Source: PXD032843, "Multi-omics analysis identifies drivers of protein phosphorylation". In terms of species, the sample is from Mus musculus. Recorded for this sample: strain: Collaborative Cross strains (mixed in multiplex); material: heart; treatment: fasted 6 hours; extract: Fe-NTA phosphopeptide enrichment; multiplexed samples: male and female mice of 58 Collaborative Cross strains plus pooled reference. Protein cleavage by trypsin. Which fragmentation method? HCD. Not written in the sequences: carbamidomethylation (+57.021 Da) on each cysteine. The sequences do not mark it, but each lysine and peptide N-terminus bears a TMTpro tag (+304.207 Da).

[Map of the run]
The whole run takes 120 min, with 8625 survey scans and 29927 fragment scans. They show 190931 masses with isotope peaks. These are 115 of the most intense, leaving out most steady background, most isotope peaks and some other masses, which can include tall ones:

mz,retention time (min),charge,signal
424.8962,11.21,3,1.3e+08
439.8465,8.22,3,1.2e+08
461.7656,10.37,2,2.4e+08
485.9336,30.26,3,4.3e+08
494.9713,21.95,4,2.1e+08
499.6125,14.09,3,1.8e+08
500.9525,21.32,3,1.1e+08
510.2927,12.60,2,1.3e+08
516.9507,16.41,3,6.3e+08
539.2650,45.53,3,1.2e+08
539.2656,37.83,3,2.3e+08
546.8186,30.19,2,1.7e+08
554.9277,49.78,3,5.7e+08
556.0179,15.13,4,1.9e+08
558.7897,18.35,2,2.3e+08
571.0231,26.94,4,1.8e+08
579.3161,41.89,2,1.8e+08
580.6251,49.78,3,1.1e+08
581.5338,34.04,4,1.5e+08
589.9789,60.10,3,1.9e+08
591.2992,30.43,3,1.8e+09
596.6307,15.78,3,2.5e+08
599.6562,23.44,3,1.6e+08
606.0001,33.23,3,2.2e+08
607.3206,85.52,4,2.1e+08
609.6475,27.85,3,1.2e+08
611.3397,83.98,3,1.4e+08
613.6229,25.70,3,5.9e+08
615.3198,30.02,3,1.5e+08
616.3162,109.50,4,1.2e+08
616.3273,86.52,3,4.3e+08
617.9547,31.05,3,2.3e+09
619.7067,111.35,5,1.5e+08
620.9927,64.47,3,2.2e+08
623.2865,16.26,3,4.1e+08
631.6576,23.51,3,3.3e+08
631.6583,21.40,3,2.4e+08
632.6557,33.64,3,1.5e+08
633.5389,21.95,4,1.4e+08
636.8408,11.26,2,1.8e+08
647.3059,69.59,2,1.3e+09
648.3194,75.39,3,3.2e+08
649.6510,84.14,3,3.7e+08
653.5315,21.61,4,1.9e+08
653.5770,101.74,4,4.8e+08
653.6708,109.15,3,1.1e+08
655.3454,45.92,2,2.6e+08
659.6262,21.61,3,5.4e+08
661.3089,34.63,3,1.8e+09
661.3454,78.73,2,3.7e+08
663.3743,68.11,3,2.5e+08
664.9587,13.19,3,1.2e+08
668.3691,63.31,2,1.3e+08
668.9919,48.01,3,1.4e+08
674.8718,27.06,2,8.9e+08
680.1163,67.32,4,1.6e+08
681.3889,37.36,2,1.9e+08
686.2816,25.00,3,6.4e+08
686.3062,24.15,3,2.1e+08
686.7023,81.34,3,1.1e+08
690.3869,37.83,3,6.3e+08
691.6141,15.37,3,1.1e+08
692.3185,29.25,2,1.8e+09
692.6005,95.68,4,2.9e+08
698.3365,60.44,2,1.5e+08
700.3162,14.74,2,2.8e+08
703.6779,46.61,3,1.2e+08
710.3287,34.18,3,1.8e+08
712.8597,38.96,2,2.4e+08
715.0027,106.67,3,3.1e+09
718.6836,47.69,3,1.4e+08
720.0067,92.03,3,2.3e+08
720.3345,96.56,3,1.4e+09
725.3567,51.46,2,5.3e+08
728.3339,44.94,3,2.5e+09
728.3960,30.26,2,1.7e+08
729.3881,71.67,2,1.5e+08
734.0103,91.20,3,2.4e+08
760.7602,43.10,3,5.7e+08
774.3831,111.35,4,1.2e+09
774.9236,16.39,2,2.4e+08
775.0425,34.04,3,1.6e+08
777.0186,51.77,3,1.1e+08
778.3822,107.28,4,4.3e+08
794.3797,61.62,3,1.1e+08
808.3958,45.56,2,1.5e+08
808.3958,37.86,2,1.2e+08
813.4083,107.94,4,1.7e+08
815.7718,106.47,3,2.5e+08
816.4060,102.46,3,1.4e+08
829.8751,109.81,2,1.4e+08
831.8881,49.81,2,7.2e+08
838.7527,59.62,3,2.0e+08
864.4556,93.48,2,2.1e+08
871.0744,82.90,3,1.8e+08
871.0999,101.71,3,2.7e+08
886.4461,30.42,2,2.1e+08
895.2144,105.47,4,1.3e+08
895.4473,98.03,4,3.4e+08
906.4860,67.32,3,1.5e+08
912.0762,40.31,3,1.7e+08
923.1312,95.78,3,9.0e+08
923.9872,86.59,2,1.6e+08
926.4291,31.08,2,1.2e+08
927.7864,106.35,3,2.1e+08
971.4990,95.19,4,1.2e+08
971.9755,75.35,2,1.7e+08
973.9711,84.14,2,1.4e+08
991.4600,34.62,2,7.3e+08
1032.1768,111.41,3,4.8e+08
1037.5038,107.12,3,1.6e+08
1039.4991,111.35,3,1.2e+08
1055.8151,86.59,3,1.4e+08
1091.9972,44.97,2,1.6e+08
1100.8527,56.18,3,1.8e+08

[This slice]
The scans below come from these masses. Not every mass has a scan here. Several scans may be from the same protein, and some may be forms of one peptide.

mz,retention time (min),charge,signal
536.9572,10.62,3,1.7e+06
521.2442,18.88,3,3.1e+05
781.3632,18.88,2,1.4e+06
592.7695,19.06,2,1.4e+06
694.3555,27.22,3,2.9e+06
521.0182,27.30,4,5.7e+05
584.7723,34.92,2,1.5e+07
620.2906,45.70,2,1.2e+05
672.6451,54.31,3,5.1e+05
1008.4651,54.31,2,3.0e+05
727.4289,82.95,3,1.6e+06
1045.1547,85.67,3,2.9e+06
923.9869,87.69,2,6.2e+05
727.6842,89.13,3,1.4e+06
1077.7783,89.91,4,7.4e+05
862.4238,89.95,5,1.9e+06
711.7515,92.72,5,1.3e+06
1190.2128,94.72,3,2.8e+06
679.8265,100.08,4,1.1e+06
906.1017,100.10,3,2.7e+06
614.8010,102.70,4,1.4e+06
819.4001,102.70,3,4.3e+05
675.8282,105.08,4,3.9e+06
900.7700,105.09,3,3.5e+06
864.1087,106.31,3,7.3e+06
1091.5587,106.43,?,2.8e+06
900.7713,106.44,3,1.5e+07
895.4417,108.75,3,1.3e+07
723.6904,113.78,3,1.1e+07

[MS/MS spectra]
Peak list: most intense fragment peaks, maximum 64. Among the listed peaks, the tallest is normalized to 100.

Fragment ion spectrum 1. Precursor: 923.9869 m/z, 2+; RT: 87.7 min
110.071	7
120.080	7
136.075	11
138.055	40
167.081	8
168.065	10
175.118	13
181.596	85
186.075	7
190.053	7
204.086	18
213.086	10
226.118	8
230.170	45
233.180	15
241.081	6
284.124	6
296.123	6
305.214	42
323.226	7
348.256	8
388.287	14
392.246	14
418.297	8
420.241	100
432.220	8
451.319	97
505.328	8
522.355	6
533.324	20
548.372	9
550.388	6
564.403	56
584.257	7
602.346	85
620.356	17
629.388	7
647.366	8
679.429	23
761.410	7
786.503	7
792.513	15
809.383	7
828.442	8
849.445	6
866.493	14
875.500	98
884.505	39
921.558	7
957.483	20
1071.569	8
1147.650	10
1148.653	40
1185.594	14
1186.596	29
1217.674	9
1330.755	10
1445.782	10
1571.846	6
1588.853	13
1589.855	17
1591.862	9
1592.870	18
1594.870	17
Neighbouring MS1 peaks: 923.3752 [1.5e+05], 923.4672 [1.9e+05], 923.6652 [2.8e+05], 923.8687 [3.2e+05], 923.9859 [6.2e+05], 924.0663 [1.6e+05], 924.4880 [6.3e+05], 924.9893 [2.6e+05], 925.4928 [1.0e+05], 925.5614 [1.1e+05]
Interpretation: DIS(+79.97)PEEIDLK [secure, 99%]
Peak annotations:
m/z 305.214: intact tag
m/z 392.246: a1
m/z 420.241: b1
m/z 451.319: y1
m/z 505.328: a2
m/z 533.324: b2
m/z 564.403: y2
m/z 584.257: int. PEEID
m/z 602.346: b3-H3PO4
m/z 679.429: y3
m/z 792.513: y4
m/z 828.442: b5-H3PO4
m/z 921.558: y5
m/z 957.483: b6-H3PO4
m/z 1147.650: y7
m/z 1185.594: b8-H3PO4

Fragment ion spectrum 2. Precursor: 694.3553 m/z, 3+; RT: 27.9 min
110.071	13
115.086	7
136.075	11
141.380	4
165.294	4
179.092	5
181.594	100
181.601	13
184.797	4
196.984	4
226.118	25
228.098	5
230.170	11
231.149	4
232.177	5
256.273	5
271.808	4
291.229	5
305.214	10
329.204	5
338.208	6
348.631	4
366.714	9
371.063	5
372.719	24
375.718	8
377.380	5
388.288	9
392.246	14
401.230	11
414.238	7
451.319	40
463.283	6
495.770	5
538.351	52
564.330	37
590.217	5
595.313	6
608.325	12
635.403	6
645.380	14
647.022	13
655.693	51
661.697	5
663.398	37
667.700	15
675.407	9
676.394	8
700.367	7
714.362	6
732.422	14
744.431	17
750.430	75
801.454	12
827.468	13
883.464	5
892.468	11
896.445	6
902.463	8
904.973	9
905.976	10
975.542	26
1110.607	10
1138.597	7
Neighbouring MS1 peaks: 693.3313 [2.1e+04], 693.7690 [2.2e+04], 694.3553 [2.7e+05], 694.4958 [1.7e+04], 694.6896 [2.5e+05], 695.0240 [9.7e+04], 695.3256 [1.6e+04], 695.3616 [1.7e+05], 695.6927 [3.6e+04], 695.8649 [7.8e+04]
Interpretation: SATVSPQYTS(+79.97)HSK [secure, 98%]
Peak annotations:
m/z 110.071: imm H
m/z 136.075: imm Y
m/z 226.118: int. PQ
m/z 305.214: intact tag
m/z 329.204: y3-H2O^2
m/z 338.208: y3^2
m/z 372.719: y4-H3PO4^2
m/z 392.246: b1
m/z 451.319: y1
m/z 463.283: b2
m/z 538.351: y2
m/z 564.330: b3
m/z 635.403: a4
m/z 661.697: p-H3PO4^3
m/z 663.398: b4
m/z 675.407: y3
m/z 732.422: b5-H2O
m/z 744.431: y4-H3PO4
m/z 750.430: b5
m/z 975.542: b7
m/z 1110.607: a8
m/z 1138.597: b8

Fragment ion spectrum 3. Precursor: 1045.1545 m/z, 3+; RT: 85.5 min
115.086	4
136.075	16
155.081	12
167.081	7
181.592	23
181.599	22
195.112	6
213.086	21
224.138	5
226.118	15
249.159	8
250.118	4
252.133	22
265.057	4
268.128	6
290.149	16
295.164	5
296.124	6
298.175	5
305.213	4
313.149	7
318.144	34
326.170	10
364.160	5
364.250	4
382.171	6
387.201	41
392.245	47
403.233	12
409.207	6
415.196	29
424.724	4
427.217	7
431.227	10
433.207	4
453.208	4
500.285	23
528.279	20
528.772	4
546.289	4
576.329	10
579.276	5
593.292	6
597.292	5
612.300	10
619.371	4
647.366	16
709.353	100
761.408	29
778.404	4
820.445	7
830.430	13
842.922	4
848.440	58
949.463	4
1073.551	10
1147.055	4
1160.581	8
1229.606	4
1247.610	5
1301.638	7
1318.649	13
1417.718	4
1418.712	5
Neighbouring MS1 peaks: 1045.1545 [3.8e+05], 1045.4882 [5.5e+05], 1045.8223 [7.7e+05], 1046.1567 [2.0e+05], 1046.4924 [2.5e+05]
Interpretation: SPSANSPQSSAVS(+79.97)PTPDITSEPPGYIY [favoured, 70%] / SPSANSPQSSAVSPT(+79.97)PDITSEPPGYIY [outside chance, 25%]
Peak annotations (first sequence):
m/z 136.075: imm Y
m/z 155.081: int. PG
m/z 195.112: int. PP
m/z 213.086: int. PD
m/z 226.118: int. PQ
m/z 252.133: int. PPG
m/z 265.057: int. S(+79.97)P
m/z 295.164: y2
m/z 305.213: intact tag
m/z 313.149: int. SPQ
m/z 318.144: int. PGY
m/z 326.170: int. PDI
m/z 364.250: a1
m/z 392.245: b1
m/z 415.196: int. PPGY
m/z 427.217: int. TPDI
m/z 431.227: int. PGYI
m/z 528.279: int. PPGYI
m/z 576.329: b3
m/z 612.300: y5
m/z 619.371: a4
m/z 647.366: b4
m/z 709.353: y6
m/z 761.408: b5
m/z 820.445: a6
m/z 830.430: b6-H2O
m/z 848.440: b6
m/z 1073.551: b8
m/z 1160.581: b9
m/z 1229.606: b10-H2O
m/z 1247.610: b10
m/z 1318.649: b11
m/z 1417.718: b12
m/z 1418.712: b12 iso1

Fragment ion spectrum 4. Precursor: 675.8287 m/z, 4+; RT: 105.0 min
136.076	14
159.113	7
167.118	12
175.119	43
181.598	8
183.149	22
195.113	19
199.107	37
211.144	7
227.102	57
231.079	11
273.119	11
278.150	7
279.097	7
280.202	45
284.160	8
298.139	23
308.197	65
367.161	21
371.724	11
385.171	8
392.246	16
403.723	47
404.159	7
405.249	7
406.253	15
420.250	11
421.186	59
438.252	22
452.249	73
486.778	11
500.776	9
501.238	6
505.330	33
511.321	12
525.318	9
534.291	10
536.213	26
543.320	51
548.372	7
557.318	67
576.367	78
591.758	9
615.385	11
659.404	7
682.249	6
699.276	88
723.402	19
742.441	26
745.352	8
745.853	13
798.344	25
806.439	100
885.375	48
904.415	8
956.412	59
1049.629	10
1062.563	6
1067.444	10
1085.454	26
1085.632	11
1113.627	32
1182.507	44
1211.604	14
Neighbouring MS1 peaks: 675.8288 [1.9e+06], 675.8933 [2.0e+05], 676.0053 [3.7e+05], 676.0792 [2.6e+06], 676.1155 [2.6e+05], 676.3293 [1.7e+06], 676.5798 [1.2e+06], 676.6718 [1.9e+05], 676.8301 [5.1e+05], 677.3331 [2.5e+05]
Interpretation: SLAM(+15.99)T(+79.97)PPLPPLPEASVYDMDR [secure, 99%]
Peak annotations:
m/z 136.076: imm Y
m/z 167.118: int. PP-CO
m/z 175.119: y1
m/z 183.149: int. PL-CO
m/z 195.113: int. PP
m/z 199.107: int. PE-CO
m/z 211.144: int. PL
m/z 227.102: int. PE
m/z 273.119: y2-NH3
m/z 279.097: int. YD
m/z 298.139: int. PEA
m/z 308.197: int. PPL
m/z 385.171: int. PEAS
m/z 392.246: b1
m/z 404.159: y3-NH3
m/z 405.249: int. PPLP
m/z 421.186: y3
m/z 505.330: b2
m/z 534.291: int. PPLPE
m/z 536.213: y4
m/z 548.372: a3
m/z 576.367: b3
m/z 591.758: y10^2
m/z 615.385: int. PPLPPL
m/z 659.404: b4-CH4SO
m/z 682.249: y5-NH3
m/z 699.276: y5
m/z 723.402: b4
m/z 745.352: y13^2
m/z 745.853: y13^2 iso1
m/z 798.344: y6
m/z 806.439: b5-H3PO4
m/z 885.375: y7
m/z 904.415: b5
m/z 956.412: y8
m/z 1067.444: y9-H2O
m/z 1085.454: y9
m/z 1113.627: b8-H3PO4
m/z 1182.507: y10
m/z 1211.604: b8

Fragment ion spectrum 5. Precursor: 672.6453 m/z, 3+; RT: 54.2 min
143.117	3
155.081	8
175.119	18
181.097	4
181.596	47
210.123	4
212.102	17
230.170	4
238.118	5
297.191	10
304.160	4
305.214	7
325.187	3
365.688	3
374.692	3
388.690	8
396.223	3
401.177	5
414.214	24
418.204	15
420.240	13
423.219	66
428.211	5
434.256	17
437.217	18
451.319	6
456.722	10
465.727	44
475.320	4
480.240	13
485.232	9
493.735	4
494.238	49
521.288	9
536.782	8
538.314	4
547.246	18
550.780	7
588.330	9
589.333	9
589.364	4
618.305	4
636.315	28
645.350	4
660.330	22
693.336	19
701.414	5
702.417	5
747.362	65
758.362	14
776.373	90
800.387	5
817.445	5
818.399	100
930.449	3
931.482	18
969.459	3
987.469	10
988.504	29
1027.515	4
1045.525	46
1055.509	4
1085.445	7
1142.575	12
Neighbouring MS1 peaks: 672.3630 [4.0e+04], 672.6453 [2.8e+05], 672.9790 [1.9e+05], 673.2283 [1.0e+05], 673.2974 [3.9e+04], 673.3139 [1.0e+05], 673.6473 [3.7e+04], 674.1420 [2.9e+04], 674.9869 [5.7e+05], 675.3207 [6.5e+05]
Interpretation: ESDGT(+79.97)PGGLASLENER [secure, 99%]
Peak annotations:
m/z 155.081: int. PG
m/z 175.119: y1
m/z 212.102: int. PGG
m/z 304.160: y2
m/z 305.214: intact tag
m/z 325.187: int. PGGL
m/z 396.223: int. PGGLA
m/z 401.177: y3-NH3
m/z 418.204: y3
m/z 434.256: b1
m/z 521.288: b2
m/z 547.246: y4
m/z 618.305: b3-H2O
m/z 636.315: b3
m/z 660.330: y5
m/z 693.336: b4
m/z 747.362: y6
m/z 776.373: b5-H3PO4
m/z 800.387: y7-H2O
m/z 818.399: y7
m/z 930.449: b7-H3PO4
m/z 931.482: y8
m/z 987.469: b8-H3PO4
m/z 988.504: y9
m/z 1027.515: y10-H2O
m/z 1045.525: y10
m/z 1085.445: b8
m/z 1142.575: y11

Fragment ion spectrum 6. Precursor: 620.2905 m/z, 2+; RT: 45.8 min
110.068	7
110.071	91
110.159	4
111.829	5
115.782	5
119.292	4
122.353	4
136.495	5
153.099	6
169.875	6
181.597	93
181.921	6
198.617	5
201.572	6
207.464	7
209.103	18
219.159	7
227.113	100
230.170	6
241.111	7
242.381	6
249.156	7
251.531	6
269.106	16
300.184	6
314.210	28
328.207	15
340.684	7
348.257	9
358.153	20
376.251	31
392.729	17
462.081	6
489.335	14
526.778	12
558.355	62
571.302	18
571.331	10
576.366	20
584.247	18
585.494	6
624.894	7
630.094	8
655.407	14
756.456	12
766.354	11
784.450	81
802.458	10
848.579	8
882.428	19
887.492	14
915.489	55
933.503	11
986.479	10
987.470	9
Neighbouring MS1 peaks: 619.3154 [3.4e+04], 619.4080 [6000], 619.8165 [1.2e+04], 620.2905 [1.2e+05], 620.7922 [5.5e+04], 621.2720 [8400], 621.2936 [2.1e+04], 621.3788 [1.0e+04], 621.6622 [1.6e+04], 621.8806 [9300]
Interpretation: ALS(+79.97)PEMHA [secure, 99%]
Peak annotations:
m/z 110.071: imm H
m/z 209.103: y2-H2O
m/z 227.113: y2
m/z 241.111: int. MH-CO
m/z 269.106: int. MH
m/z 348.257: a1
m/z 358.153: y3
m/z 376.251: b1
m/z 489.335: b2
m/z 526.778: b7-H3PO4^2
m/z 558.355: b3-H3PO4
m/z 571.302: p-H3PO4^2
m/z 584.247: y5
m/z 655.407: b4-H3PO4
m/z 766.354: y7-H3PO4
m/z 784.450: b5-H3PO4
m/z 882.428: b5
m/z 915.489: b6-H3PO4

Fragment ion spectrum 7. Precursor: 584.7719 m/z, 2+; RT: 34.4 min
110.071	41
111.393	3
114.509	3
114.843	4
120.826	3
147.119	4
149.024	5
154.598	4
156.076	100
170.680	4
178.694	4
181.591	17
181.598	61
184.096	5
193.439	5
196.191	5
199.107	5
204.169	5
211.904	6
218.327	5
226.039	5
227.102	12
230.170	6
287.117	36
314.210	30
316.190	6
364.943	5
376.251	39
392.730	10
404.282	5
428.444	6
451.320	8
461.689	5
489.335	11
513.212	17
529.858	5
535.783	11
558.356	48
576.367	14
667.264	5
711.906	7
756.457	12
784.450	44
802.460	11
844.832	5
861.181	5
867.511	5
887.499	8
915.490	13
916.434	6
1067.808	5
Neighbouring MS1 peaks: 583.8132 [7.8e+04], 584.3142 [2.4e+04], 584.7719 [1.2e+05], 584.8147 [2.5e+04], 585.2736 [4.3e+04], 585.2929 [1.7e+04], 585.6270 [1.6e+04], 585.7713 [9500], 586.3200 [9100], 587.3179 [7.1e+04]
Against scan 6, this peptide measures about 71.04 Da lighter. Recurring here: scan 6's b1 and b2. Moved by the same mass: scan 6's y2 to 156.076 (y1 here), y3 to 287.117 (y2 here), y5 to 513.212 (y4 here).
Interpretation: ALS(+79.97)PEMH [secure, 99%]
Peak annotations:
m/z 110.071: imm H
m/z 156.076: y1
m/z 199.107: int. PE-CO
m/z 227.102: int. PE
m/z 287.117: y2
m/z 376.251: b1
m/z 489.335: b2
m/z 513.212: y4
m/z 535.783: p-H3PO4^2
m/z 558.356: b3-H3PO4
m/z 784.450: b5-H3PO4
m/z 915.490: b6-H3PO4

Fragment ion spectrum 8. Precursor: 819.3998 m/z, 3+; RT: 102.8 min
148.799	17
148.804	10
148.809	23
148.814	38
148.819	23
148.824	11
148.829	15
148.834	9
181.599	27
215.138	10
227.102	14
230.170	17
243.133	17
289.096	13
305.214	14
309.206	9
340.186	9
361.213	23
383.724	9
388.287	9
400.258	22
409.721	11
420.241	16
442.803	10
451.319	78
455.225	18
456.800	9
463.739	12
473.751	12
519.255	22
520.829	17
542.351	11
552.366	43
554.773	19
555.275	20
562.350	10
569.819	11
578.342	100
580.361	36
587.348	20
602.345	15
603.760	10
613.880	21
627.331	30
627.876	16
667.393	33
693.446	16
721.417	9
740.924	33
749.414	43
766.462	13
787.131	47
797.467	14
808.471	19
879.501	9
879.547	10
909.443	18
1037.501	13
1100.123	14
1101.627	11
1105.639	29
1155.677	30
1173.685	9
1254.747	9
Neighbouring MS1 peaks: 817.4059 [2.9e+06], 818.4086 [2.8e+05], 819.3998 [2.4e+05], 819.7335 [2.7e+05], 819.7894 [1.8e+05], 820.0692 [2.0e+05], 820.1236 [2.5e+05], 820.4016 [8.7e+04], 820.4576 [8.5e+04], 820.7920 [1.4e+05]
Interpretation: DLS(+79.97)FCQAELEADLEK [secure, 99%]
Peak annotations:
m/z 305.214: intact tag
m/z 420.241: b1
m/z 451.319: y1
m/z 562.350: y2-H2O
m/z 580.361: y2
m/z 602.345: b3-H3PO4
m/z 693.446: y3
m/z 749.414: b4-H3PO4
m/z 808.471: y4
m/z 879.501: y5
m/z 909.443: b5-H3PO4
m/z 1037.501: b6-H3PO4

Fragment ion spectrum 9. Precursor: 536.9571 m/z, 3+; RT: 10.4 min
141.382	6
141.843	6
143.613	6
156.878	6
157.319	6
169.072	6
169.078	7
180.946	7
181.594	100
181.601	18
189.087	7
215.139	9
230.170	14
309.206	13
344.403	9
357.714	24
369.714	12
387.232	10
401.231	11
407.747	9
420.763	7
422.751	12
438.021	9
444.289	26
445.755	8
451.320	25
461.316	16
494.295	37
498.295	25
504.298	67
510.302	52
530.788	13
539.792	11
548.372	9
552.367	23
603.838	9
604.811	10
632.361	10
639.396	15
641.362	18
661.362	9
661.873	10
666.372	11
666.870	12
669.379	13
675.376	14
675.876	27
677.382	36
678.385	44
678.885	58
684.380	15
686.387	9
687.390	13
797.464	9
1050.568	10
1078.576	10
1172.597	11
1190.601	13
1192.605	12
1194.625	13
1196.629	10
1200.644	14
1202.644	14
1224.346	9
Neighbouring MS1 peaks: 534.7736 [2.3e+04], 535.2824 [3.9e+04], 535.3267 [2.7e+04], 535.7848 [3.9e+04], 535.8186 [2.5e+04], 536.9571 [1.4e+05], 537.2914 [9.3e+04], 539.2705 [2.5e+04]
Interpretation: RPSS(+79.97)SASTK [favoured, 65%] / RPS(+79.97)SSASTK [outside chance, 30%]
Peak annotations (first sequence):
m/z 357.714: b4-H3PO4^2
m/z 401.231: b5-H3PO4^2
m/z 451.320: y1
m/z 461.316: b1
m/z 504.298: p-H3PO4^3
m/z 530.788: b8-H3PO4^2
m/z 552.367: y2
m/z 639.396: y3
m/z 797.464: y5
m/z 1050.568: y8-H3PO4

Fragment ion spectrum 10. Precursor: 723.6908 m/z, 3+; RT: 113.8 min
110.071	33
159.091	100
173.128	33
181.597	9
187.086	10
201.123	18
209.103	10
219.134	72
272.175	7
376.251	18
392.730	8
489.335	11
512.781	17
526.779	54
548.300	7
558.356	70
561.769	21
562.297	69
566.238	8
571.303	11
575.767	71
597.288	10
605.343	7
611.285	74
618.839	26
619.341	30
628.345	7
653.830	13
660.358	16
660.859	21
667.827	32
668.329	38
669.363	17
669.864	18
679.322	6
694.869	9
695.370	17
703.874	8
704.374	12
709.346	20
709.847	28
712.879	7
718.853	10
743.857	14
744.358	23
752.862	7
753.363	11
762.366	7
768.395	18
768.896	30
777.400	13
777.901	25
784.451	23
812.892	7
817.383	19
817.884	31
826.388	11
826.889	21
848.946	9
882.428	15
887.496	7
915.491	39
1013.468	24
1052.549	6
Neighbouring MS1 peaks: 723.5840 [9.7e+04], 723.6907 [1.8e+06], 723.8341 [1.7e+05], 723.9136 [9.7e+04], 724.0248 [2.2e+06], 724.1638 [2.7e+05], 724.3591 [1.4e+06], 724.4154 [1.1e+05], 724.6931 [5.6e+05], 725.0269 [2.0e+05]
Against scan 6, this peptide measures about 929.48 Da heavier. Shared peaks include scan 6's b1, b2 and b5.
Interpretation: ALS(+79.97)PEMHAITSEWISL [secure, 99%]
Peak annotations:
m/z 110.071: imm H
m/z 159.091: imm W
m/z 201.123: y2-H2O
m/z 209.103: int. HA
m/z 219.134: y2
m/z 376.251: b1
m/z 489.335: b2
m/z 526.779: b7-H3PO4^2
m/z 558.356: b3-H3PO4
m/z 562.297: b8-H3PO4^2
m/z 566.238: int. PEMHA
m/z 575.767: b7^2
m/z 611.285: b8^2
m/z 618.839: b9-H3PO4^2
m/z 619.341: b9-H3PO4^2 iso1
m/z 667.827: b9^2
m/z 668.329: b9^2 iso1
m/z 669.363: b10-H3PO4^2
m/z 669.864: b10-H3PO4^2 iso1
m/z 679.322: int. PEMHAI
m/z 709.346: b10-H2O^2
m/z 709.847: b10-H2O^2 iso1
m/z 712.879: b11-H3PO4^2
m/z 752.862: b11-H2O^2
m/z 753.363: b11-H2O^2 iso1
m/z 777.400: b12-H3PO4^2
m/z 784.451: b5-H3PO4
m/z 817.383: b12-H2O^2
m/z 817.884: b12-H2O^2 iso1
m/z 826.388: b12^2
m/z 826.889: b12^2 iso1
m/z 882.428: b5
m/z 915.491: b6-H3PO4
m/z 1013.468: b6
m/z 1052.549: b7-H3PO4

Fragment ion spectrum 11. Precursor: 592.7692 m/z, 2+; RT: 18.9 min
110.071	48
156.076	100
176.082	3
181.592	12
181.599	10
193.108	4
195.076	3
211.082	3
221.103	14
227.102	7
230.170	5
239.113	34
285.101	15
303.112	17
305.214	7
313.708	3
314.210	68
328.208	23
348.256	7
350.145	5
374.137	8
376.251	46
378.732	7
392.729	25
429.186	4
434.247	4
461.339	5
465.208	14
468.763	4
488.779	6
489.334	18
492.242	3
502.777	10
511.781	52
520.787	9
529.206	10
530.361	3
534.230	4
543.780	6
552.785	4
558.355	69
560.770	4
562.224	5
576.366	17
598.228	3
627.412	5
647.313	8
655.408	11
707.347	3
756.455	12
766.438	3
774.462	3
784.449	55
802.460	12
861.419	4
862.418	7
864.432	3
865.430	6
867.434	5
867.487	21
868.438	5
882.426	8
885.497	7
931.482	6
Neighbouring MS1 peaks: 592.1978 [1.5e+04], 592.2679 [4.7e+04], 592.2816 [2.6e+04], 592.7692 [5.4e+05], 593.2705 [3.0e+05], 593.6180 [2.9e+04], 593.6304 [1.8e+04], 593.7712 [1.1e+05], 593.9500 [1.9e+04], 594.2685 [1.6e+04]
Relative to scan 7, the neutral mass is about 15.99 Da heavier. The peaks in common include that scan's b1, b2 and y1. Shifted by that mass: scan 7's y2 to 303.112, y4 to 529.206.
Interpretation: ALS(+79.97)PEM(+15.99)H [secure, 99%]
Peak annotations:
m/z 110.071: imm H
m/z 156.076: y1
m/z 227.102: int. PE
m/z 239.113: y2-CH4SO
m/z 285.101: y2-H2O
m/z 303.112: y2
m/z 305.214: intact tag
m/z 348.256: a1
m/z 374.137: int. PEM(+15.99)
m/z 376.251: b1
m/z 461.339: a2
m/z 465.208: y4-CH4SO
m/z 489.334: b2
m/z 529.206: y4
m/z 543.780: p-H3PO4^2
m/z 558.355: b3-H3PO4
m/z 560.770: p-CH4SO^2
m/z 598.228: y5-H3PO4
m/z 655.408: b4-H3PO4
m/z 784.449: b5-H3PO4
m/z 882.426: b5
m/z 931.482: b6-H3PO4

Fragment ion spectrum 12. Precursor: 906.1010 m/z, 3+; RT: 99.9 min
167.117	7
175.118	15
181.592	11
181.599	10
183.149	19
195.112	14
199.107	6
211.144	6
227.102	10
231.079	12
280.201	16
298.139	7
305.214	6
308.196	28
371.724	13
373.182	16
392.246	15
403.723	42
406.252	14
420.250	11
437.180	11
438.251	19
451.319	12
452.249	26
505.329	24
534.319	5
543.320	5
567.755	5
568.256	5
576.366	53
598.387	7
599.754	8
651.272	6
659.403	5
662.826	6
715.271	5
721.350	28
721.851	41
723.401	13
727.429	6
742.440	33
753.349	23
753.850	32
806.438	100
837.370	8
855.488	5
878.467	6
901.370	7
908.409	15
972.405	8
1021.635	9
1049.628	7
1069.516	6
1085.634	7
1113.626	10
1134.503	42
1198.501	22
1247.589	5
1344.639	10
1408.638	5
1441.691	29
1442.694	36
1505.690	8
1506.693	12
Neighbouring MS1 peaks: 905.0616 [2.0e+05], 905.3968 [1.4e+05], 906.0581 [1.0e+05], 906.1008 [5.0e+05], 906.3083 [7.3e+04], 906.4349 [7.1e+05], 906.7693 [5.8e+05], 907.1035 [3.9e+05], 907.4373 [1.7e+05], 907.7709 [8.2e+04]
Relative to scan 4, this peptide measures about 16.00 Da heavier. The peaks in common include scan 4's b1, b2, b3, b4 and y1. Shifted by that mass: that scan's y3 to 437.180, y5 to 715.271, y7 to 901.370, y8 to 972.405, y10 to 1198.501.
Interpretation: SLAM(+15.99)T(+79.97)PPLPPLPEASVYDM(+15.99)DR [secure, 99%]
Peak annotations:
m/z 175.118: y1
m/z 298.139: int. PEA
m/z 305.214: intact tag
m/z 308.196: int. PPL
m/z 373.182: y3-CH4SO
m/z 392.246: b1
m/z 437.180: y3
m/z 505.329: b2
m/z 567.755: y10-CH4SO^2
m/z 568.256: y10-CH4SO^2 iso1
m/z 576.366: b3
m/z 599.754: y10^2
m/z 651.272: y5-CH4SO
m/z 659.403: b4-CH4SO
m/z 715.271: y5
m/z 721.350: y13-CH4SO^2
m/z 721.851: y13-CH4SO^2 iso1
m/z 723.401: b4
m/z 753.349: y13^2
m/z 753.850: y13^2 iso1
m/z 806.438: b5-H3PO4
m/z 837.370: y7-CH4SO
m/z 901.370: y7
m/z 908.409: y8-CH4SO
m/z 972.405: y8
m/z 1113.626: b8-H3PO4
m/z 1134.503: y10-CH4SO
m/z 1198.501: y10
m/z 1247.589: y11-CH4SO
m/z 1344.639: y12-CH4SO
m/z 1408.638: y12
m/z 1441.691: y13-CH4SO
m/z 1442.694: y13-CH4SO iso1
m/z 1505.690: y13
m/z 1506.693: y13 iso1

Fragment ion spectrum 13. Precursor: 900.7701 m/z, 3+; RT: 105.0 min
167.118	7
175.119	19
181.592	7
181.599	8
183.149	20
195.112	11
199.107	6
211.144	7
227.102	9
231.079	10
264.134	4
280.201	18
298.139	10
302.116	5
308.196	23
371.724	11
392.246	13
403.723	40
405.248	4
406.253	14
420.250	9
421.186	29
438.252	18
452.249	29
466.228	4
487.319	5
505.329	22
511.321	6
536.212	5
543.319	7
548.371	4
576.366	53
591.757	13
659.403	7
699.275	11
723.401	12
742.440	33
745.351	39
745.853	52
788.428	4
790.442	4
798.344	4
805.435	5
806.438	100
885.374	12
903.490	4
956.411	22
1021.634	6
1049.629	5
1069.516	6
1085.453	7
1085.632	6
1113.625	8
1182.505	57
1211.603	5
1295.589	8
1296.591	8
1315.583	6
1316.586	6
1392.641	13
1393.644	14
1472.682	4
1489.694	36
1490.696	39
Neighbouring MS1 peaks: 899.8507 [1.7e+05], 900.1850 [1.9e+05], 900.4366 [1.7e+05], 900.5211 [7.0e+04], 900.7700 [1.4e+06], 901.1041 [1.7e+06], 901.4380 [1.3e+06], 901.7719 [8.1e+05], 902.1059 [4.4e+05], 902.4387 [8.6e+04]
The same neutral mass as scan 4, in a different charge state and at about the same time. Recurring here: that scan's y5, y6, y7, y8, y9, y10, y10^2 and y13^2.
Interpretation: SLAM(+15.99)T(+79.97)PPLPPLPEASVYDMDR [secure, 99%]
Peak annotations:
m/z 167.118: int. PP-CO
m/z 175.119: y1
m/z 183.149: int. PL-CO
m/z 195.112: int. PP
m/z 199.107: int. PE-CO
m/z 211.144: int. PL
m/z 227.102: int. PE
m/z 298.139: int. PEA
m/z 308.196: int. PPL
m/z 392.246: b1
m/z 405.248: int. PPLP
m/z 421.186: y3
m/z 487.319: b2-H2O
m/z 505.329: b2
m/z 536.212: y4
m/z 548.371: a3
m/z 576.366: b3
m/z 591.757: y10^2
m/z 659.403: b4-CH4SO
m/z 699.275: y5
m/z 723.401: b4
m/z 745.351: y13^2
m/z 745.853: y13^2 iso1
m/z 798.344: y6
m/z 806.438: b5-H3PO4
m/z 885.374: y7
m/z 903.490: b6-H3PO4
m/z 956.411: y8
m/z 1085.453: y9
m/z 1113.625: b8-H3PO4
m/z 1182.505: y10
m/z 1211.603: b8
m/z 1295.589: y11
m/z 1296.591: y11 iso1
m/z 1392.641: y12
m/z 1393.644: y12 iso1
m/z 1472.682: y13-NH3
m/z 1489.694: y13
m/z 1490.696: y13 iso1

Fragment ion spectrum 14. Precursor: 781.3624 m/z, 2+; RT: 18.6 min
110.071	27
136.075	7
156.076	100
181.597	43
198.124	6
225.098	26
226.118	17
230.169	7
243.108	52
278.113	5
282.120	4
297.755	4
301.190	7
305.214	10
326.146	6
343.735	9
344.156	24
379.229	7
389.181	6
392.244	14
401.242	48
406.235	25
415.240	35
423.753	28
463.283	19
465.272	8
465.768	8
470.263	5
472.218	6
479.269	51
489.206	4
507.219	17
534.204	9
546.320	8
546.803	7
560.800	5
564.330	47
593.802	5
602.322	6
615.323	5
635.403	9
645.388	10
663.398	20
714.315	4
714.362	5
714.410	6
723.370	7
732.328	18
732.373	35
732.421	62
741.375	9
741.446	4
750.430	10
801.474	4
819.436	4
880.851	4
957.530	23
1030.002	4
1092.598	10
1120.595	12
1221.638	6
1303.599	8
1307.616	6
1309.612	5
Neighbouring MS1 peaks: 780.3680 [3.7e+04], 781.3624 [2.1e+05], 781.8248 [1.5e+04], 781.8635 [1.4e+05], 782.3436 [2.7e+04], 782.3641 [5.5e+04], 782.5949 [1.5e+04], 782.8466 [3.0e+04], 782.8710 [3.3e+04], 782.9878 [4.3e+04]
Relative to scan 2, the neutral mass is about 519.33 Da lighter. The peaks in common include scan 2's b1, b2, b3 and b4. Moved by the same mass: that scan's y3 to 156.076 (y1 here).
Interpretation: SATVS(+79.97)PQYTSH [secure, 99%]
Peak annotations:
m/z 110.071: imm H
m/z 136.075: imm Y
m/z 156.076: y1
m/z 198.124: int. PQ-CO
m/z 225.098: y2-H2O
m/z 226.118: int. PQ
m/z 243.108: y2
m/z 305.214: intact tag
m/z 326.146: y3-H2O
m/z 344.156: y3
m/z 389.181: int. PQY
m/z 392.244: b1
m/z 463.283: b2
m/z 489.206: y4-H2O
m/z 507.219: y4
m/z 546.320: b3-H2O
m/z 564.330: b3
m/z 635.403: a4
m/z 645.388: b4-H2O
m/z 663.398: b4
m/z 714.315: y6-H2O
m/z 732.328: y6
m/z 732.373: p-H3PO4^2
m/z 732.421: b5-H3PO4
m/z 957.530: b7-H3PO4
m/z 1120.595: b8-H3PO4
m/z 1221.638: b9-H3PO4

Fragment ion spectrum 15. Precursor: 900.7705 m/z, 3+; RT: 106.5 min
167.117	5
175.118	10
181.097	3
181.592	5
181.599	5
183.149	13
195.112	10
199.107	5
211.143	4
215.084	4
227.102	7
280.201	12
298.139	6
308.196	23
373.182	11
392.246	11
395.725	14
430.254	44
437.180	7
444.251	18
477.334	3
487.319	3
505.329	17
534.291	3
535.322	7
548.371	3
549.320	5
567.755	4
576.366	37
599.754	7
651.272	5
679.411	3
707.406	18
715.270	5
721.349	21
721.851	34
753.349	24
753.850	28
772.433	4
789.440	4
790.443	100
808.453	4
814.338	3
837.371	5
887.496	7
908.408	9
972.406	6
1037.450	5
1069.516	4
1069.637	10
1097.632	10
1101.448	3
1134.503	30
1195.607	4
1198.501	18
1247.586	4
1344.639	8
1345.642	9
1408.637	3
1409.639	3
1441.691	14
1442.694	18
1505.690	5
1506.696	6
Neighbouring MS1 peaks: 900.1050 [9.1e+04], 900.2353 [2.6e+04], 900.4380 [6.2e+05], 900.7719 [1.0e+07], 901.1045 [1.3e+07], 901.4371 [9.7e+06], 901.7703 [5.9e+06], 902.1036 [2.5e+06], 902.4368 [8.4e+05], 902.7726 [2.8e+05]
The same precursor as scan 13, but 2 min later. A modification may sit on another residue here, which would move the fragments between the two sites. The peaks in common include scan 13's b1, b2, b3 and y1.
Interpretation: SLAMT(+79.97)PPLPPLPEASVYDM(+15.99)DR [secure, 99%]
Peak annotations:
m/z 167.117: int. PP-CO
m/z 175.118: y1
m/z 183.149: int. PL-CO
m/z 195.112: int. PP
m/z 199.107: int. PE-CO
m/z 211.143: int. PL
m/z 227.102: int. PE
m/z 298.139: int. PEA
m/z 308.196: int. PPL
m/z 373.182: y3-CH4SO
m/z 392.246: b1
m/z 437.180: y3
m/z 477.334: a2
m/z 487.319: b2-H2O
m/z 505.329: b2
m/z 534.291: int. PPLPE
m/z 548.371: a3
m/z 567.755: y10-CH4SO^2
m/z 576.366: b3
m/z 599.754: y10^2
m/z 651.272: y5-CH4SO
m/z 679.411: a4
m/z 707.406: b4
m/z 715.270: y5
m/z 721.349: y13-CH4SO^2
m/z 721.851: y13-CH4SO^2 iso1
m/z 753.349: y13^2
m/z 753.850: y13^2 iso1
m/z 790.443: b5-H3PO4
m/z 814.338: y6
m/z 837.371: y7-CH4SO
m/z 887.496: b6-H3PO4
m/z 908.408: y8-CH4SO
m/z 972.406: y8
m/z 1037.450: y9-CH4SO
m/z 1097.632: b8-H3PO4
m/z 1101.448: y9
m/z 1134.503: y10-CH4SO
m/z 1195.607: b8
m/z 1198.501: y10
m/z 1247.586: y11-CH4SO
m/z 1344.639: y12-CH4SO
m/z 1345.642: y12-CH4SO iso1
m/z 1408.637: y12
m/z 1409.639: y12 iso1
m/z 1441.691: y13-CH4SO
m/z 1442.694: y13-CH4SO iso1
m/z 1505.690: y13
m/z 1506.696: y13 iso1

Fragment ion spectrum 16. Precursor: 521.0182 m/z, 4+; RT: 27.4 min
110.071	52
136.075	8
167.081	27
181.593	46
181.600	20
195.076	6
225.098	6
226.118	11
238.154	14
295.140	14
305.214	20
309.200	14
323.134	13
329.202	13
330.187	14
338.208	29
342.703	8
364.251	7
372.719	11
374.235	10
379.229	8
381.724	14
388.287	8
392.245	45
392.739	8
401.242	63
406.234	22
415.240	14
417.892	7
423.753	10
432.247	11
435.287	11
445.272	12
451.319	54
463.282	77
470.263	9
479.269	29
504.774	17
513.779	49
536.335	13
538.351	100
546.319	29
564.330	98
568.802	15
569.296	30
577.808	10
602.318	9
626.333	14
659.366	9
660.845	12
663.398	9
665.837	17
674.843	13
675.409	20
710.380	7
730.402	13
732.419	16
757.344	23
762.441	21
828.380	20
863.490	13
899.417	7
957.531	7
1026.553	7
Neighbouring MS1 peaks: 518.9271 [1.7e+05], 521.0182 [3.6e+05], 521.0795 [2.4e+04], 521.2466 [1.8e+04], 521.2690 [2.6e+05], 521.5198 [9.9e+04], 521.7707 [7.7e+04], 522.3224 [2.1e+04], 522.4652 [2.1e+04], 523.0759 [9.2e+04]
Same neutral mass as scan 2, at another charge and at about the same time. A modification may sit on another residue here, which would move the fragments between the two sites. The peaks in common include scan 2's b1, b2, b3, b4, y1, y2, y3 and y3^2.
Interpretation: SATVS(+79.97)PQYTSHSK [secure, 99%]
Peak annotations:
m/z 110.071: imm H
m/z 136.075: imm Y
m/z 225.098: int. SH
m/z 226.118: int. PQ
m/z 305.214: intact tag
m/z 329.202: y3-H2O^2
m/z 338.208: y3^2
m/z 364.251: a1
m/z 372.719: y4-H2O^2
m/z 381.724: y4^2
m/z 392.245: b1
m/z 417.892: y8^3
m/z 432.247: y5^2
m/z 435.287: a2
m/z 445.272: b2-H2O
m/z 451.319: y1
m/z 463.282: b2
m/z 504.774: y6-H2O^2
m/z 513.779: y6^2
m/z 536.335: a3
m/z 538.351: y2
m/z 546.319: b3-H2O
m/z 564.330: b3
m/z 568.802: y7-H2O^2
m/z 569.296: y7-NH3^2
m/z 577.808: y7^2
m/z 626.333: y8^2
m/z 660.845: y9-H3PO4^2
m/z 663.398: b4
m/z 675.409: y3
m/z 710.380: y10-H3PO4^2
m/z 732.419: b5-H3PO4
m/z 762.441: y4
m/z 863.490: y5
m/z 957.531: b7-H3PO4
m/z 1026.553: y6

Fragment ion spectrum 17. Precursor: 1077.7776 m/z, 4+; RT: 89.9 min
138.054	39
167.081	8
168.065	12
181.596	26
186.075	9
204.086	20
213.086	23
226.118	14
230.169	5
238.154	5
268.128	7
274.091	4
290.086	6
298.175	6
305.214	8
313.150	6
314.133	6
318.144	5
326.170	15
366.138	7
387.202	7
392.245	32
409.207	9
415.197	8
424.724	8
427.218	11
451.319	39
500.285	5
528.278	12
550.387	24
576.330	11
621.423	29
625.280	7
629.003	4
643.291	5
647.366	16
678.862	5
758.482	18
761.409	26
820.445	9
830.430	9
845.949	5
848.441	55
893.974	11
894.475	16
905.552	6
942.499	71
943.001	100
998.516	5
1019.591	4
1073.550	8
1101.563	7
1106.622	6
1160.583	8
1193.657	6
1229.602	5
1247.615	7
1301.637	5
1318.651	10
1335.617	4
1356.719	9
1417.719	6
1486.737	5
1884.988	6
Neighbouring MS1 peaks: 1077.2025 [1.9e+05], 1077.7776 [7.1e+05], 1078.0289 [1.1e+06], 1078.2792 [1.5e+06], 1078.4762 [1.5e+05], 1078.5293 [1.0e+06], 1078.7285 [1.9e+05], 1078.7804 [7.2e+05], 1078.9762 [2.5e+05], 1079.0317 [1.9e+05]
Interpretation: SPSANSPQSSAVS(+79.97)PTPDITSEPPGYIYSSNFHAVK [favoured, 70%] / SPSANSPQSSAVSPT(+79.97)PDITSEPPGYIYSSNFHAVK [outside chance, 15%] / SPSANSPQSSAVSPTPDITS(+79.97)EPPGYIYSSNFHAVK [outside chance, 5%]
Peak annotations (first sequence):
m/z 213.086: int. PD
m/z 226.118: int. PQ
m/z 305.214: intact tag
m/z 313.150: int. SPQ
m/z 314.133: int. TPD
m/z 318.144: int. PGY
m/z 326.170: int. PDI
m/z 392.245: b1
m/z 415.197: int. PPGY
m/z 427.218: int. TPDI
m/z 451.319: y1
m/z 528.278: int. PPGYI
m/z 550.387: y2
m/z 576.330: b3
m/z 621.423: y3
m/z 643.291: int. PDITSE
m/z 647.366: b4
m/z 678.862: y9^2
m/z 758.482: y4
m/z 761.409: b5
m/z 820.445: a6
m/z 830.430: b6-H2O
m/z 848.441: b6
m/z 893.974: y13^2
m/z 894.475: y13^2 iso1
m/z 905.552: y5
m/z 942.499: y14^2
m/z 943.001: y14^2 iso1
m/z 998.516: y15-NH3^2
m/z 1019.591: y6
m/z 1073.550: b8
m/z 1106.622: y7
m/z 1160.583: b9
m/z 1193.657: y8
m/z 1229.602: b10-H2O
m/z 1247.615: b10
m/z 1318.651: b11
m/z 1356.719: y9
m/z 1417.719: b12
m/z 1486.737: b13-H3PO4

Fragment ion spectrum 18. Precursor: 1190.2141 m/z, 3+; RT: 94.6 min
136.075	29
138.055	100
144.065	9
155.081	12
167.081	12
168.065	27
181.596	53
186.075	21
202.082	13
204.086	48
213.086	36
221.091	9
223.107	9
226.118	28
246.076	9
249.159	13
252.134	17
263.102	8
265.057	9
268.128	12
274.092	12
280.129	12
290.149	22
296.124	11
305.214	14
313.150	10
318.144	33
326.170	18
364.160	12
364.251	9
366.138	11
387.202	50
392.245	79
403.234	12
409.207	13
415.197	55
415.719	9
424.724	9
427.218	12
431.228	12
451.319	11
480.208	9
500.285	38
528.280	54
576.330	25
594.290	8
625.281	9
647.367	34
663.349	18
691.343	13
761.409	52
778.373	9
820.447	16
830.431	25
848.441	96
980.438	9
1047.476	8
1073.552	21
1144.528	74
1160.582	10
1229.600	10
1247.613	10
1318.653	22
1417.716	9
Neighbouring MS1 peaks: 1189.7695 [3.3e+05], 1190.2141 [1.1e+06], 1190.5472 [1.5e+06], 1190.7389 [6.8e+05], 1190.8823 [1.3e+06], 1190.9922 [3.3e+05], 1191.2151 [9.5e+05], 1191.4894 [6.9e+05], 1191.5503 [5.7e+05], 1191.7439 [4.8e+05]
Interpretation: SPSANSPQSSAVS(+79.97)PTPDITSEPPGYIYSSNF [uncertain, 45%] / SPSANSPQSSAVSPT(+79.97)PDITSEPPGYIYSSNF [outside chance, 25%] / SPSANSPQSSAVSPTPDITS(+79.97)EPPGYIYSSNF [outside chance, 10%] / SPSANSPQSSAVSPTPDIT(+79.97)SEPPGYIYSSNF [outside chance, 5%]
Peak annotations (first sequence):
m/z 136.075: imm Y
m/z 252.134: int. PPG
m/z 263.102: y2-NH3
m/z 280.129: y2
m/z 305.214: intact tag
m/z 313.150: int. SPQ
m/z 318.144: int. PGY
m/z 326.170: int. PDI
m/z 364.251: a1
m/z 392.245: b1
m/z 415.197: int. PPGY
m/z 427.218: int. TPDI
m/z 431.228: int. PGYI
m/z 528.280: int. PPGYI
m/z 576.330: b3
m/z 594.290: int. PGYIY
m/z 647.367: b4
m/z 691.343: int. PPGYIY
m/z 761.409: b5
m/z 820.447: a6
m/z 830.431: b6-H2O
m/z 848.441: b6
m/z 1047.476: y9
m/z 1073.552: b8
m/z 1144.528: y10
m/z 1160.582: b9
m/z 1229.600: b10-H2O
m/z 1247.613: b10
m/z 1318.653: b11
m/z 1417.716: b12

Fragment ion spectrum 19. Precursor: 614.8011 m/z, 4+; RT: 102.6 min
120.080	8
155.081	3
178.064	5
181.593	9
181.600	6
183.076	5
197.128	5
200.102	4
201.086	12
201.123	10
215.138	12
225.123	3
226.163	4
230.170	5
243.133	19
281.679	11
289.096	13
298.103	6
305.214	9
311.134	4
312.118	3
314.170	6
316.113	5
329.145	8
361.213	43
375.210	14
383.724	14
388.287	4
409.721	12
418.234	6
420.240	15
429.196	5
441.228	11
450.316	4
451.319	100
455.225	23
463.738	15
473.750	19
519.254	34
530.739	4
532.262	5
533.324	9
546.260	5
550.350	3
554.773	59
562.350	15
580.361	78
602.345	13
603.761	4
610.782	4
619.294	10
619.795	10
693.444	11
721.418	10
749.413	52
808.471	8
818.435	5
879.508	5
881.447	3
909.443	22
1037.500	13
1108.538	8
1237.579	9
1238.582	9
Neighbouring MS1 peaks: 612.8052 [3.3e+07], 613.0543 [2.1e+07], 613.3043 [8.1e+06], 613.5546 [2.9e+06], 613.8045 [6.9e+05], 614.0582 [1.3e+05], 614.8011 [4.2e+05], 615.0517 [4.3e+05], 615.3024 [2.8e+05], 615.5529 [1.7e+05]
Same neutral mass as scan 8, at another charge and at about the same time. Shared peaks include scan 8's b1, y1, y2, y3, y4 and y5.
Interpretation: DLS(+79.97)FCQAELEADLEK [secure, 99%]
Peak annotations:
m/z 120.080: imm F
m/z 183.076: int. AE-H2O
m/z 200.102: int. QA
m/z 201.086: int. AE
m/z 215.138: int. EL-CO
m/z 225.123: int. EL-H2O
m/z 226.163: y1^2
m/z 243.133: int. EL
m/z 281.679: y2-H2O^2
m/z 289.096: int. CQ
m/z 298.103: int. EAD-H2O
m/z 305.214: intact tag
m/z 311.134: int. QAE-H2O
m/z 314.170: int. AEL
m/z 316.113: int. EAD
m/z 329.145: int. QAE
m/z 420.240: b1
m/z 429.196: int. LEAD
m/z 451.319: y1
m/z 533.324: b2
m/z 562.350: y2-H2O
m/z 580.361: y2
m/z 602.345: b3-H3PO4
m/z 693.444: y3
m/z 749.413: b4-H3PO4
m/z 808.471: y4
m/z 879.508: y5
m/z 909.443: b5-H3PO4
m/z 1037.500: b6-H3PO4
m/z 1108.538: b7-H3PO4
m/z 1237.579: b8-H3PO4
m/z 1238.582: b8-H3PO4 iso1

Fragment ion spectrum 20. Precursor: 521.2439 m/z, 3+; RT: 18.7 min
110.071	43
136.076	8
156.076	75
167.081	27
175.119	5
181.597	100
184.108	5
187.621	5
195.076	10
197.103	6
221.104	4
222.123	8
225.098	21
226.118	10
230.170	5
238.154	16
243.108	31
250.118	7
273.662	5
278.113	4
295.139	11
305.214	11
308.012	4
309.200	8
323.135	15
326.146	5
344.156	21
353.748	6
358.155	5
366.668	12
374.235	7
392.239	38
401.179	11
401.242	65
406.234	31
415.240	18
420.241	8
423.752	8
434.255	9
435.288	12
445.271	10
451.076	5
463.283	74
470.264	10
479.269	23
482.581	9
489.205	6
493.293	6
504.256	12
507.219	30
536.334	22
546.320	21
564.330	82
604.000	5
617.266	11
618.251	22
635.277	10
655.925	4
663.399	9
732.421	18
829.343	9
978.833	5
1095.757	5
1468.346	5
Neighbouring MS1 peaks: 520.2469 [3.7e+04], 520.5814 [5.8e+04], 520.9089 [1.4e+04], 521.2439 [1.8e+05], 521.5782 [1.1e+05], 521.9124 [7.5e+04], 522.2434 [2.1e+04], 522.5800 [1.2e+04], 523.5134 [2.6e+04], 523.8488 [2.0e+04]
Same neutral mass as scan 14, at another charge and at about the same time. Shared peaks include scan 14's b2, b3, b4, y1, y2, y3 and y4.
Interpretation: SATVS(+79.97)PQYTSH [secure, 99%]
Peak annotations:
m/z 110.071: imm H
m/z 136.076: imm Y
m/z 156.076: y1
m/z 225.098: y2-H2O
m/z 226.118: int. PQ
m/z 243.108: y2
m/z 305.214: intact tag
m/z 326.146: y3-H2O
m/z 344.156: y3
m/z 358.155: y6-NH3^2
m/z 366.668: y6^2
m/z 401.179: y7-H3PO4^2
m/z 435.288: a2
m/z 445.271: b2-H2O
m/z 463.283: b2
m/z 489.205: y4-H2O
m/z 507.219: y4
m/z 536.334: a3
m/z 546.320: b3-H2O
m/z 564.330: b3
m/z 617.266: y5-H2O
m/z 618.251: y5-NH3
m/z 635.277: y5
m/z 663.399: b4
m/z 732.421: b5-H3PO4

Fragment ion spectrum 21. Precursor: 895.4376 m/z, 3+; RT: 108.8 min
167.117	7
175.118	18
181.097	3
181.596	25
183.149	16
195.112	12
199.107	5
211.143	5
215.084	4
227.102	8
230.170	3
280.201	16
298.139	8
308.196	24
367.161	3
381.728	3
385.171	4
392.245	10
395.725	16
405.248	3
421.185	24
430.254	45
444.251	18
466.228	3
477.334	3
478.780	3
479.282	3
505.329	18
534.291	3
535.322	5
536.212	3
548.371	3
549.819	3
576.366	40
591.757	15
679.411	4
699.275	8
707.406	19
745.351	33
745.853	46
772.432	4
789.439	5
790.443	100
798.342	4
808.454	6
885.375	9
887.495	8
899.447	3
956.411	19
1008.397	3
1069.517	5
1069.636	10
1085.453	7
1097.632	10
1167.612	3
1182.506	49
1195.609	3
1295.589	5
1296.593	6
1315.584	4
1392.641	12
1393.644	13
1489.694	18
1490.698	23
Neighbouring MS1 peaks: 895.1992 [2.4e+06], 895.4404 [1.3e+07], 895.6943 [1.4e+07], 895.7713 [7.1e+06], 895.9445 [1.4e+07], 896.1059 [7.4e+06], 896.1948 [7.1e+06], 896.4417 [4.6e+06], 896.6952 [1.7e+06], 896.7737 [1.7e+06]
Against scan 4, the neutral mass is about 15.99 Da lighter. Recurring here: scan 4's y5, y6, y7, y8, y9, y10, y10^2 and y13^2. Shifted by that mass: that scan's b4 to 707.406, b8 to 1195.609.
Interpretation: SLAMT(+79.97)PPLPPLPEASVYDMDR [secure, 99%]
Peak annotations:
m/z 167.117: int. PP-CO
m/z 175.118: y1
m/z 183.149: int. PL-CO
m/z 195.112: int. PP
m/z 199.107: int. PE-CO
m/z 211.143: int. PL
m/z 227.102: int. PE
m/z 298.139: int. PEA
m/z 308.196: int. PPL
m/z 385.171: int. PEAS
m/z 392.245: b1
m/z 405.248: int. PPLP
m/z 421.185: y3
m/z 477.334: a2
m/z 505.329: b2
m/z 534.291: int. PPLPE
m/z 536.212: y4
m/z 548.371: a3
m/z 576.366: b3
m/z 591.757: y10^2
m/z 679.411: a4
m/z 699.275: y5
m/z 707.406: b4
m/z 745.351: y13^2
m/z 745.853: y13^2 iso1
m/z 790.443: b5-H3PO4
m/z 798.342: y6
m/z 885.375: y7
m/z 887.495: b6-H3PO4
m/z 956.411: y8
m/z 1085.453: y9
m/z 1097.632: b8-H3PO4
m/z 1167.612: a8
m/z 1182.506: y10
m/z 1195.609: b8
m/z 1295.589: y11
m/z 1296.593: y11 iso1
m/z 1392.641: y12
m/z 1393.644: y12 iso1
m/z 1489.694: y13
m/z 1490.698: y13 iso1

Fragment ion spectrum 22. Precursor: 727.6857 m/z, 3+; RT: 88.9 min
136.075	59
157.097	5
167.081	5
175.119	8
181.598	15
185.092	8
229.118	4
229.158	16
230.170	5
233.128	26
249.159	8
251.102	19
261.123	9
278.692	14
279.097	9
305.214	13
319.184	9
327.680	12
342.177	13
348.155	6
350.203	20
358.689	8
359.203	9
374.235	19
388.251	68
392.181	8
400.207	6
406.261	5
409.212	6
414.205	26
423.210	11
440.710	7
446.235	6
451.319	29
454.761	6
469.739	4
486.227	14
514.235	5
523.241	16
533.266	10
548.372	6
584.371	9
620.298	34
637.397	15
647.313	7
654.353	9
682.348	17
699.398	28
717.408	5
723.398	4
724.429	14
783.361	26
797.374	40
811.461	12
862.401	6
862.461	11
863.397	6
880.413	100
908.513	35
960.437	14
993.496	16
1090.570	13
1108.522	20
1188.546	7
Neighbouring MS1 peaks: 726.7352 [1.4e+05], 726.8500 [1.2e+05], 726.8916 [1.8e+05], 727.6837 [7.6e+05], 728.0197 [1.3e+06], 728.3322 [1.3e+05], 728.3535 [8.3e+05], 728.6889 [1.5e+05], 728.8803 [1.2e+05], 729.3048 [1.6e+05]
Interpretation: T(+79.97)PVDYIDLPYSSSPSR [secure, 99%]
Peak annotations:
m/z 136.075: imm Y
m/z 157.097: int. SP-CO
m/z 167.081: int. SP-H2O
m/z 175.119: y1
m/z 185.092: int. SP
m/z 229.118: int. ID
m/z 233.128: int. PY-CO
m/z 251.102: int. YS
m/z 261.123: int. PY
m/z 279.097: int. DY
m/z 305.214: intact tag
m/z 342.177: y3-NH3
m/z 348.155: int. PYS
m/z 359.203: y3
m/z 392.181: y7^2
m/z 440.710: y8^2
m/z 446.235: y4
m/z 486.227: b1
m/z 533.266: y5
m/z 584.371: b3-H3PO4
m/z 620.298: y6
m/z 654.353: a3
m/z 682.348: b3
m/z 699.398: b4-H3PO4
m/z 783.361: y7
m/z 797.374: b4
m/z 862.401: y8-H2O
m/z 862.461: b5-H3PO4
m/z 863.397: y8-H2O iso1
m/z 880.413: y8
m/z 960.437: b5
m/z 993.496: y9
m/z 1090.570: b7-H3PO4
m/z 1108.522: y10
m/z 1188.546: b7

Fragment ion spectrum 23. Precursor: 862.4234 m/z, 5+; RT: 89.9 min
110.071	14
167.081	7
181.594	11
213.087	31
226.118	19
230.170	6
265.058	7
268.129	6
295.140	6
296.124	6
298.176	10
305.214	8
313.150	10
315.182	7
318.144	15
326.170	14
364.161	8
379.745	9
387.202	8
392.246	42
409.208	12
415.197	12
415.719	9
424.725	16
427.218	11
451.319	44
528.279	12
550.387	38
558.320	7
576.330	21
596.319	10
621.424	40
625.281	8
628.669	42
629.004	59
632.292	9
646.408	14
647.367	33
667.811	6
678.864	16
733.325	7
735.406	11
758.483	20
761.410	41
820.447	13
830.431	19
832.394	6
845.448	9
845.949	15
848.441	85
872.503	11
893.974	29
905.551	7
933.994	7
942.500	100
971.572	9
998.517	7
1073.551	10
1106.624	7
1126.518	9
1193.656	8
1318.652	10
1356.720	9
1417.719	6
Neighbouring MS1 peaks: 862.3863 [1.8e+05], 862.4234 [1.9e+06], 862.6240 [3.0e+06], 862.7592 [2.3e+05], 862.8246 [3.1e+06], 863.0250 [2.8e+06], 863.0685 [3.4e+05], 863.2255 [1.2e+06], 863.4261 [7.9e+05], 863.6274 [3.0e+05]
Interpretation: SPSANSPQSSAVS(+79.97)PTPDITSEPPGYIYSSNFHAVK [uncertain, 55%] / SPSANSPQSSAVSPT(+79.97)PDITSEPPGYIYSSNFHAVK [outside chance, 25%] / SPSANSPQSSAVSPTPDITS(+79.97)EPPGYIYSSNFHAVK [outside chance, 10%] / SPSANSPQSSAVSPTPDIT(+79.97)SEPPGYIYSSNFHAVK [outside chance, 5%]
Peak annotations (first sequence):
m/z 110.071: imm H
m/z 213.087: int. PD
m/z 226.118: int. PQ
m/z 265.058: int. S(+79.97)P
m/z 295.140: int. SPQ-H2O
m/z 305.214: intact tag
m/z 313.150: int. SPQ
m/z 318.144: int. PGY
m/z 326.170: int. PDI
m/z 379.745: y4^2
m/z 392.246: b1
m/z 415.197: int. PPGY
m/z 427.218: int. TPDI
m/z 451.319: y1
m/z 528.279: int. PPGYI
m/z 550.387: y2
m/z 558.320: b3-H2O
m/z 576.330: b3
m/z 596.319: y13^3
m/z 621.424: y3
m/z 628.669: y14^3
m/z 629.004: y14^3 iso1
m/z 647.367: b4
m/z 678.864: y9^2
m/z 735.406: y10^2
m/z 758.483: y4
m/z 761.410: b5
m/z 820.447: a6
m/z 830.431: b6-H2O
m/z 845.448: y12^2
m/z 845.949: y12^2 iso1
m/z 848.441: b6
m/z 893.974: y13^2
m/z 905.551: y5
m/z 933.994: y14-NH3^2
m/z 942.500: y14^2
m/z 998.517: y15-NH3^2
m/z 1073.551: b8
m/z 1106.624: y7
m/z 1193.656: y8
m/z 1318.652: b11
m/z 1356.720: y9
m/z 1417.719: b12

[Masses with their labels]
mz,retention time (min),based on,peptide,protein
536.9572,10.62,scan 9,RPSS(+79.97)SASTK (site uncertain),Sorbs1
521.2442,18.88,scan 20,SATVS(+79.97)PQYTSH,Sorbs1
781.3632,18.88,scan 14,SATVS(+79.97)PQYTSH,Sorbs1
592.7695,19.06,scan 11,ALS(+79.97)PEM(+15.99)H,Sorbs1
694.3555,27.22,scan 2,SATVSPQYTS(+79.97)HSK,Sorbs1
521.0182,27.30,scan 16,SATVS(+79.97)PQYTSHSK,Sorbs1
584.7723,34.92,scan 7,ALS(+79.97)PEMH,Sorbs1
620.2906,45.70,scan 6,ALS(+79.97)PEMHA,Sorbs1
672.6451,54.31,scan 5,ESDGT(+79.97)PGGLASLENER,Sorbs1
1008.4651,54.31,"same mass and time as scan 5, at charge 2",ESDGT(+79.97)PGGLASLENER,Sorbs1
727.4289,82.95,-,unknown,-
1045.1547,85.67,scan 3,SPSANSPQSSAVS(+79.97)PTPDITSEPPGYIY (site uncertain),Sorbs1
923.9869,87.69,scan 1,DIS(+79.97)PEEIDLK,Sorbs1
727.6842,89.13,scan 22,T(+79.97)PVDYIDLPYSSSPSR,Sorbs1
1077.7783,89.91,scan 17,SPSANSPQSSAVS(+79.97)PTPDITSEPPGYIYSSNFHAVK (site uncertain),Sorbs1
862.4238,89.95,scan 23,SPSANSPQSSAVS(+79.97)PTPDITSEPPGYIYSSNFHAVK (site uncertain),Sorbs1
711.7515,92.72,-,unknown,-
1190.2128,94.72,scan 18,SPSANSPQSSAVS(+79.97)PTPDITSEPPGYIYSSNF (site uncertain),Sorbs1
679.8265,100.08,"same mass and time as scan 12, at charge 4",SLAM(+15.99)T(+79.97)PPLPPLPEASVYDM(+15.99)DR,Sorbs1
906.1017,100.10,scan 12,SLAM(+15.99)T(+79.97)PPLPPLPEASVYDM(+15.99)DR,Sorbs1
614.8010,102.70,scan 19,DLS(+79.97)FCQAELEADLEK,Sorbs1
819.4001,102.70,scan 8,DLS(+79.97)FCQAELEADLEK,Sorbs1
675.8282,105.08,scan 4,SLAM(+15.99)T(+79.97)PPLPPLPEASVYDMDR,Sorbs1
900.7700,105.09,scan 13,SLAM(+15.99)T(+79.97)PPLPPLPEASVYDMDR,Sorbs1
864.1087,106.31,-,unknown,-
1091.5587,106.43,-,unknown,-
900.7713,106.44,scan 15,SLAMT(+79.97)PPLPPLPEASVYDM(+15.99)DR,Sorbs1
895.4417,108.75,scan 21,SLAMT(+79.97)PPLPPLPEASVYDMDR,Sorbs1
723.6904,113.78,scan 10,ALS(+79.97)PEMHAITSEWISL,Sorbs1

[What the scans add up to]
- Scans 1, 2, 3, 4, 5, 6, 7, 8, 9, 10, 11, 12, 13, 14, 15, 16, 17, 18, 19, 20, 21, 22 and 23: 14 peptides of Sorbin and SH3 domain containing 1 (Sorbs1, A0A5F8MPJ2). These scans cover residues 514-523, 567-581, 588-622, 624-639, 661-669, 837-865, 880-895 and 904-924 of its 1189 residues.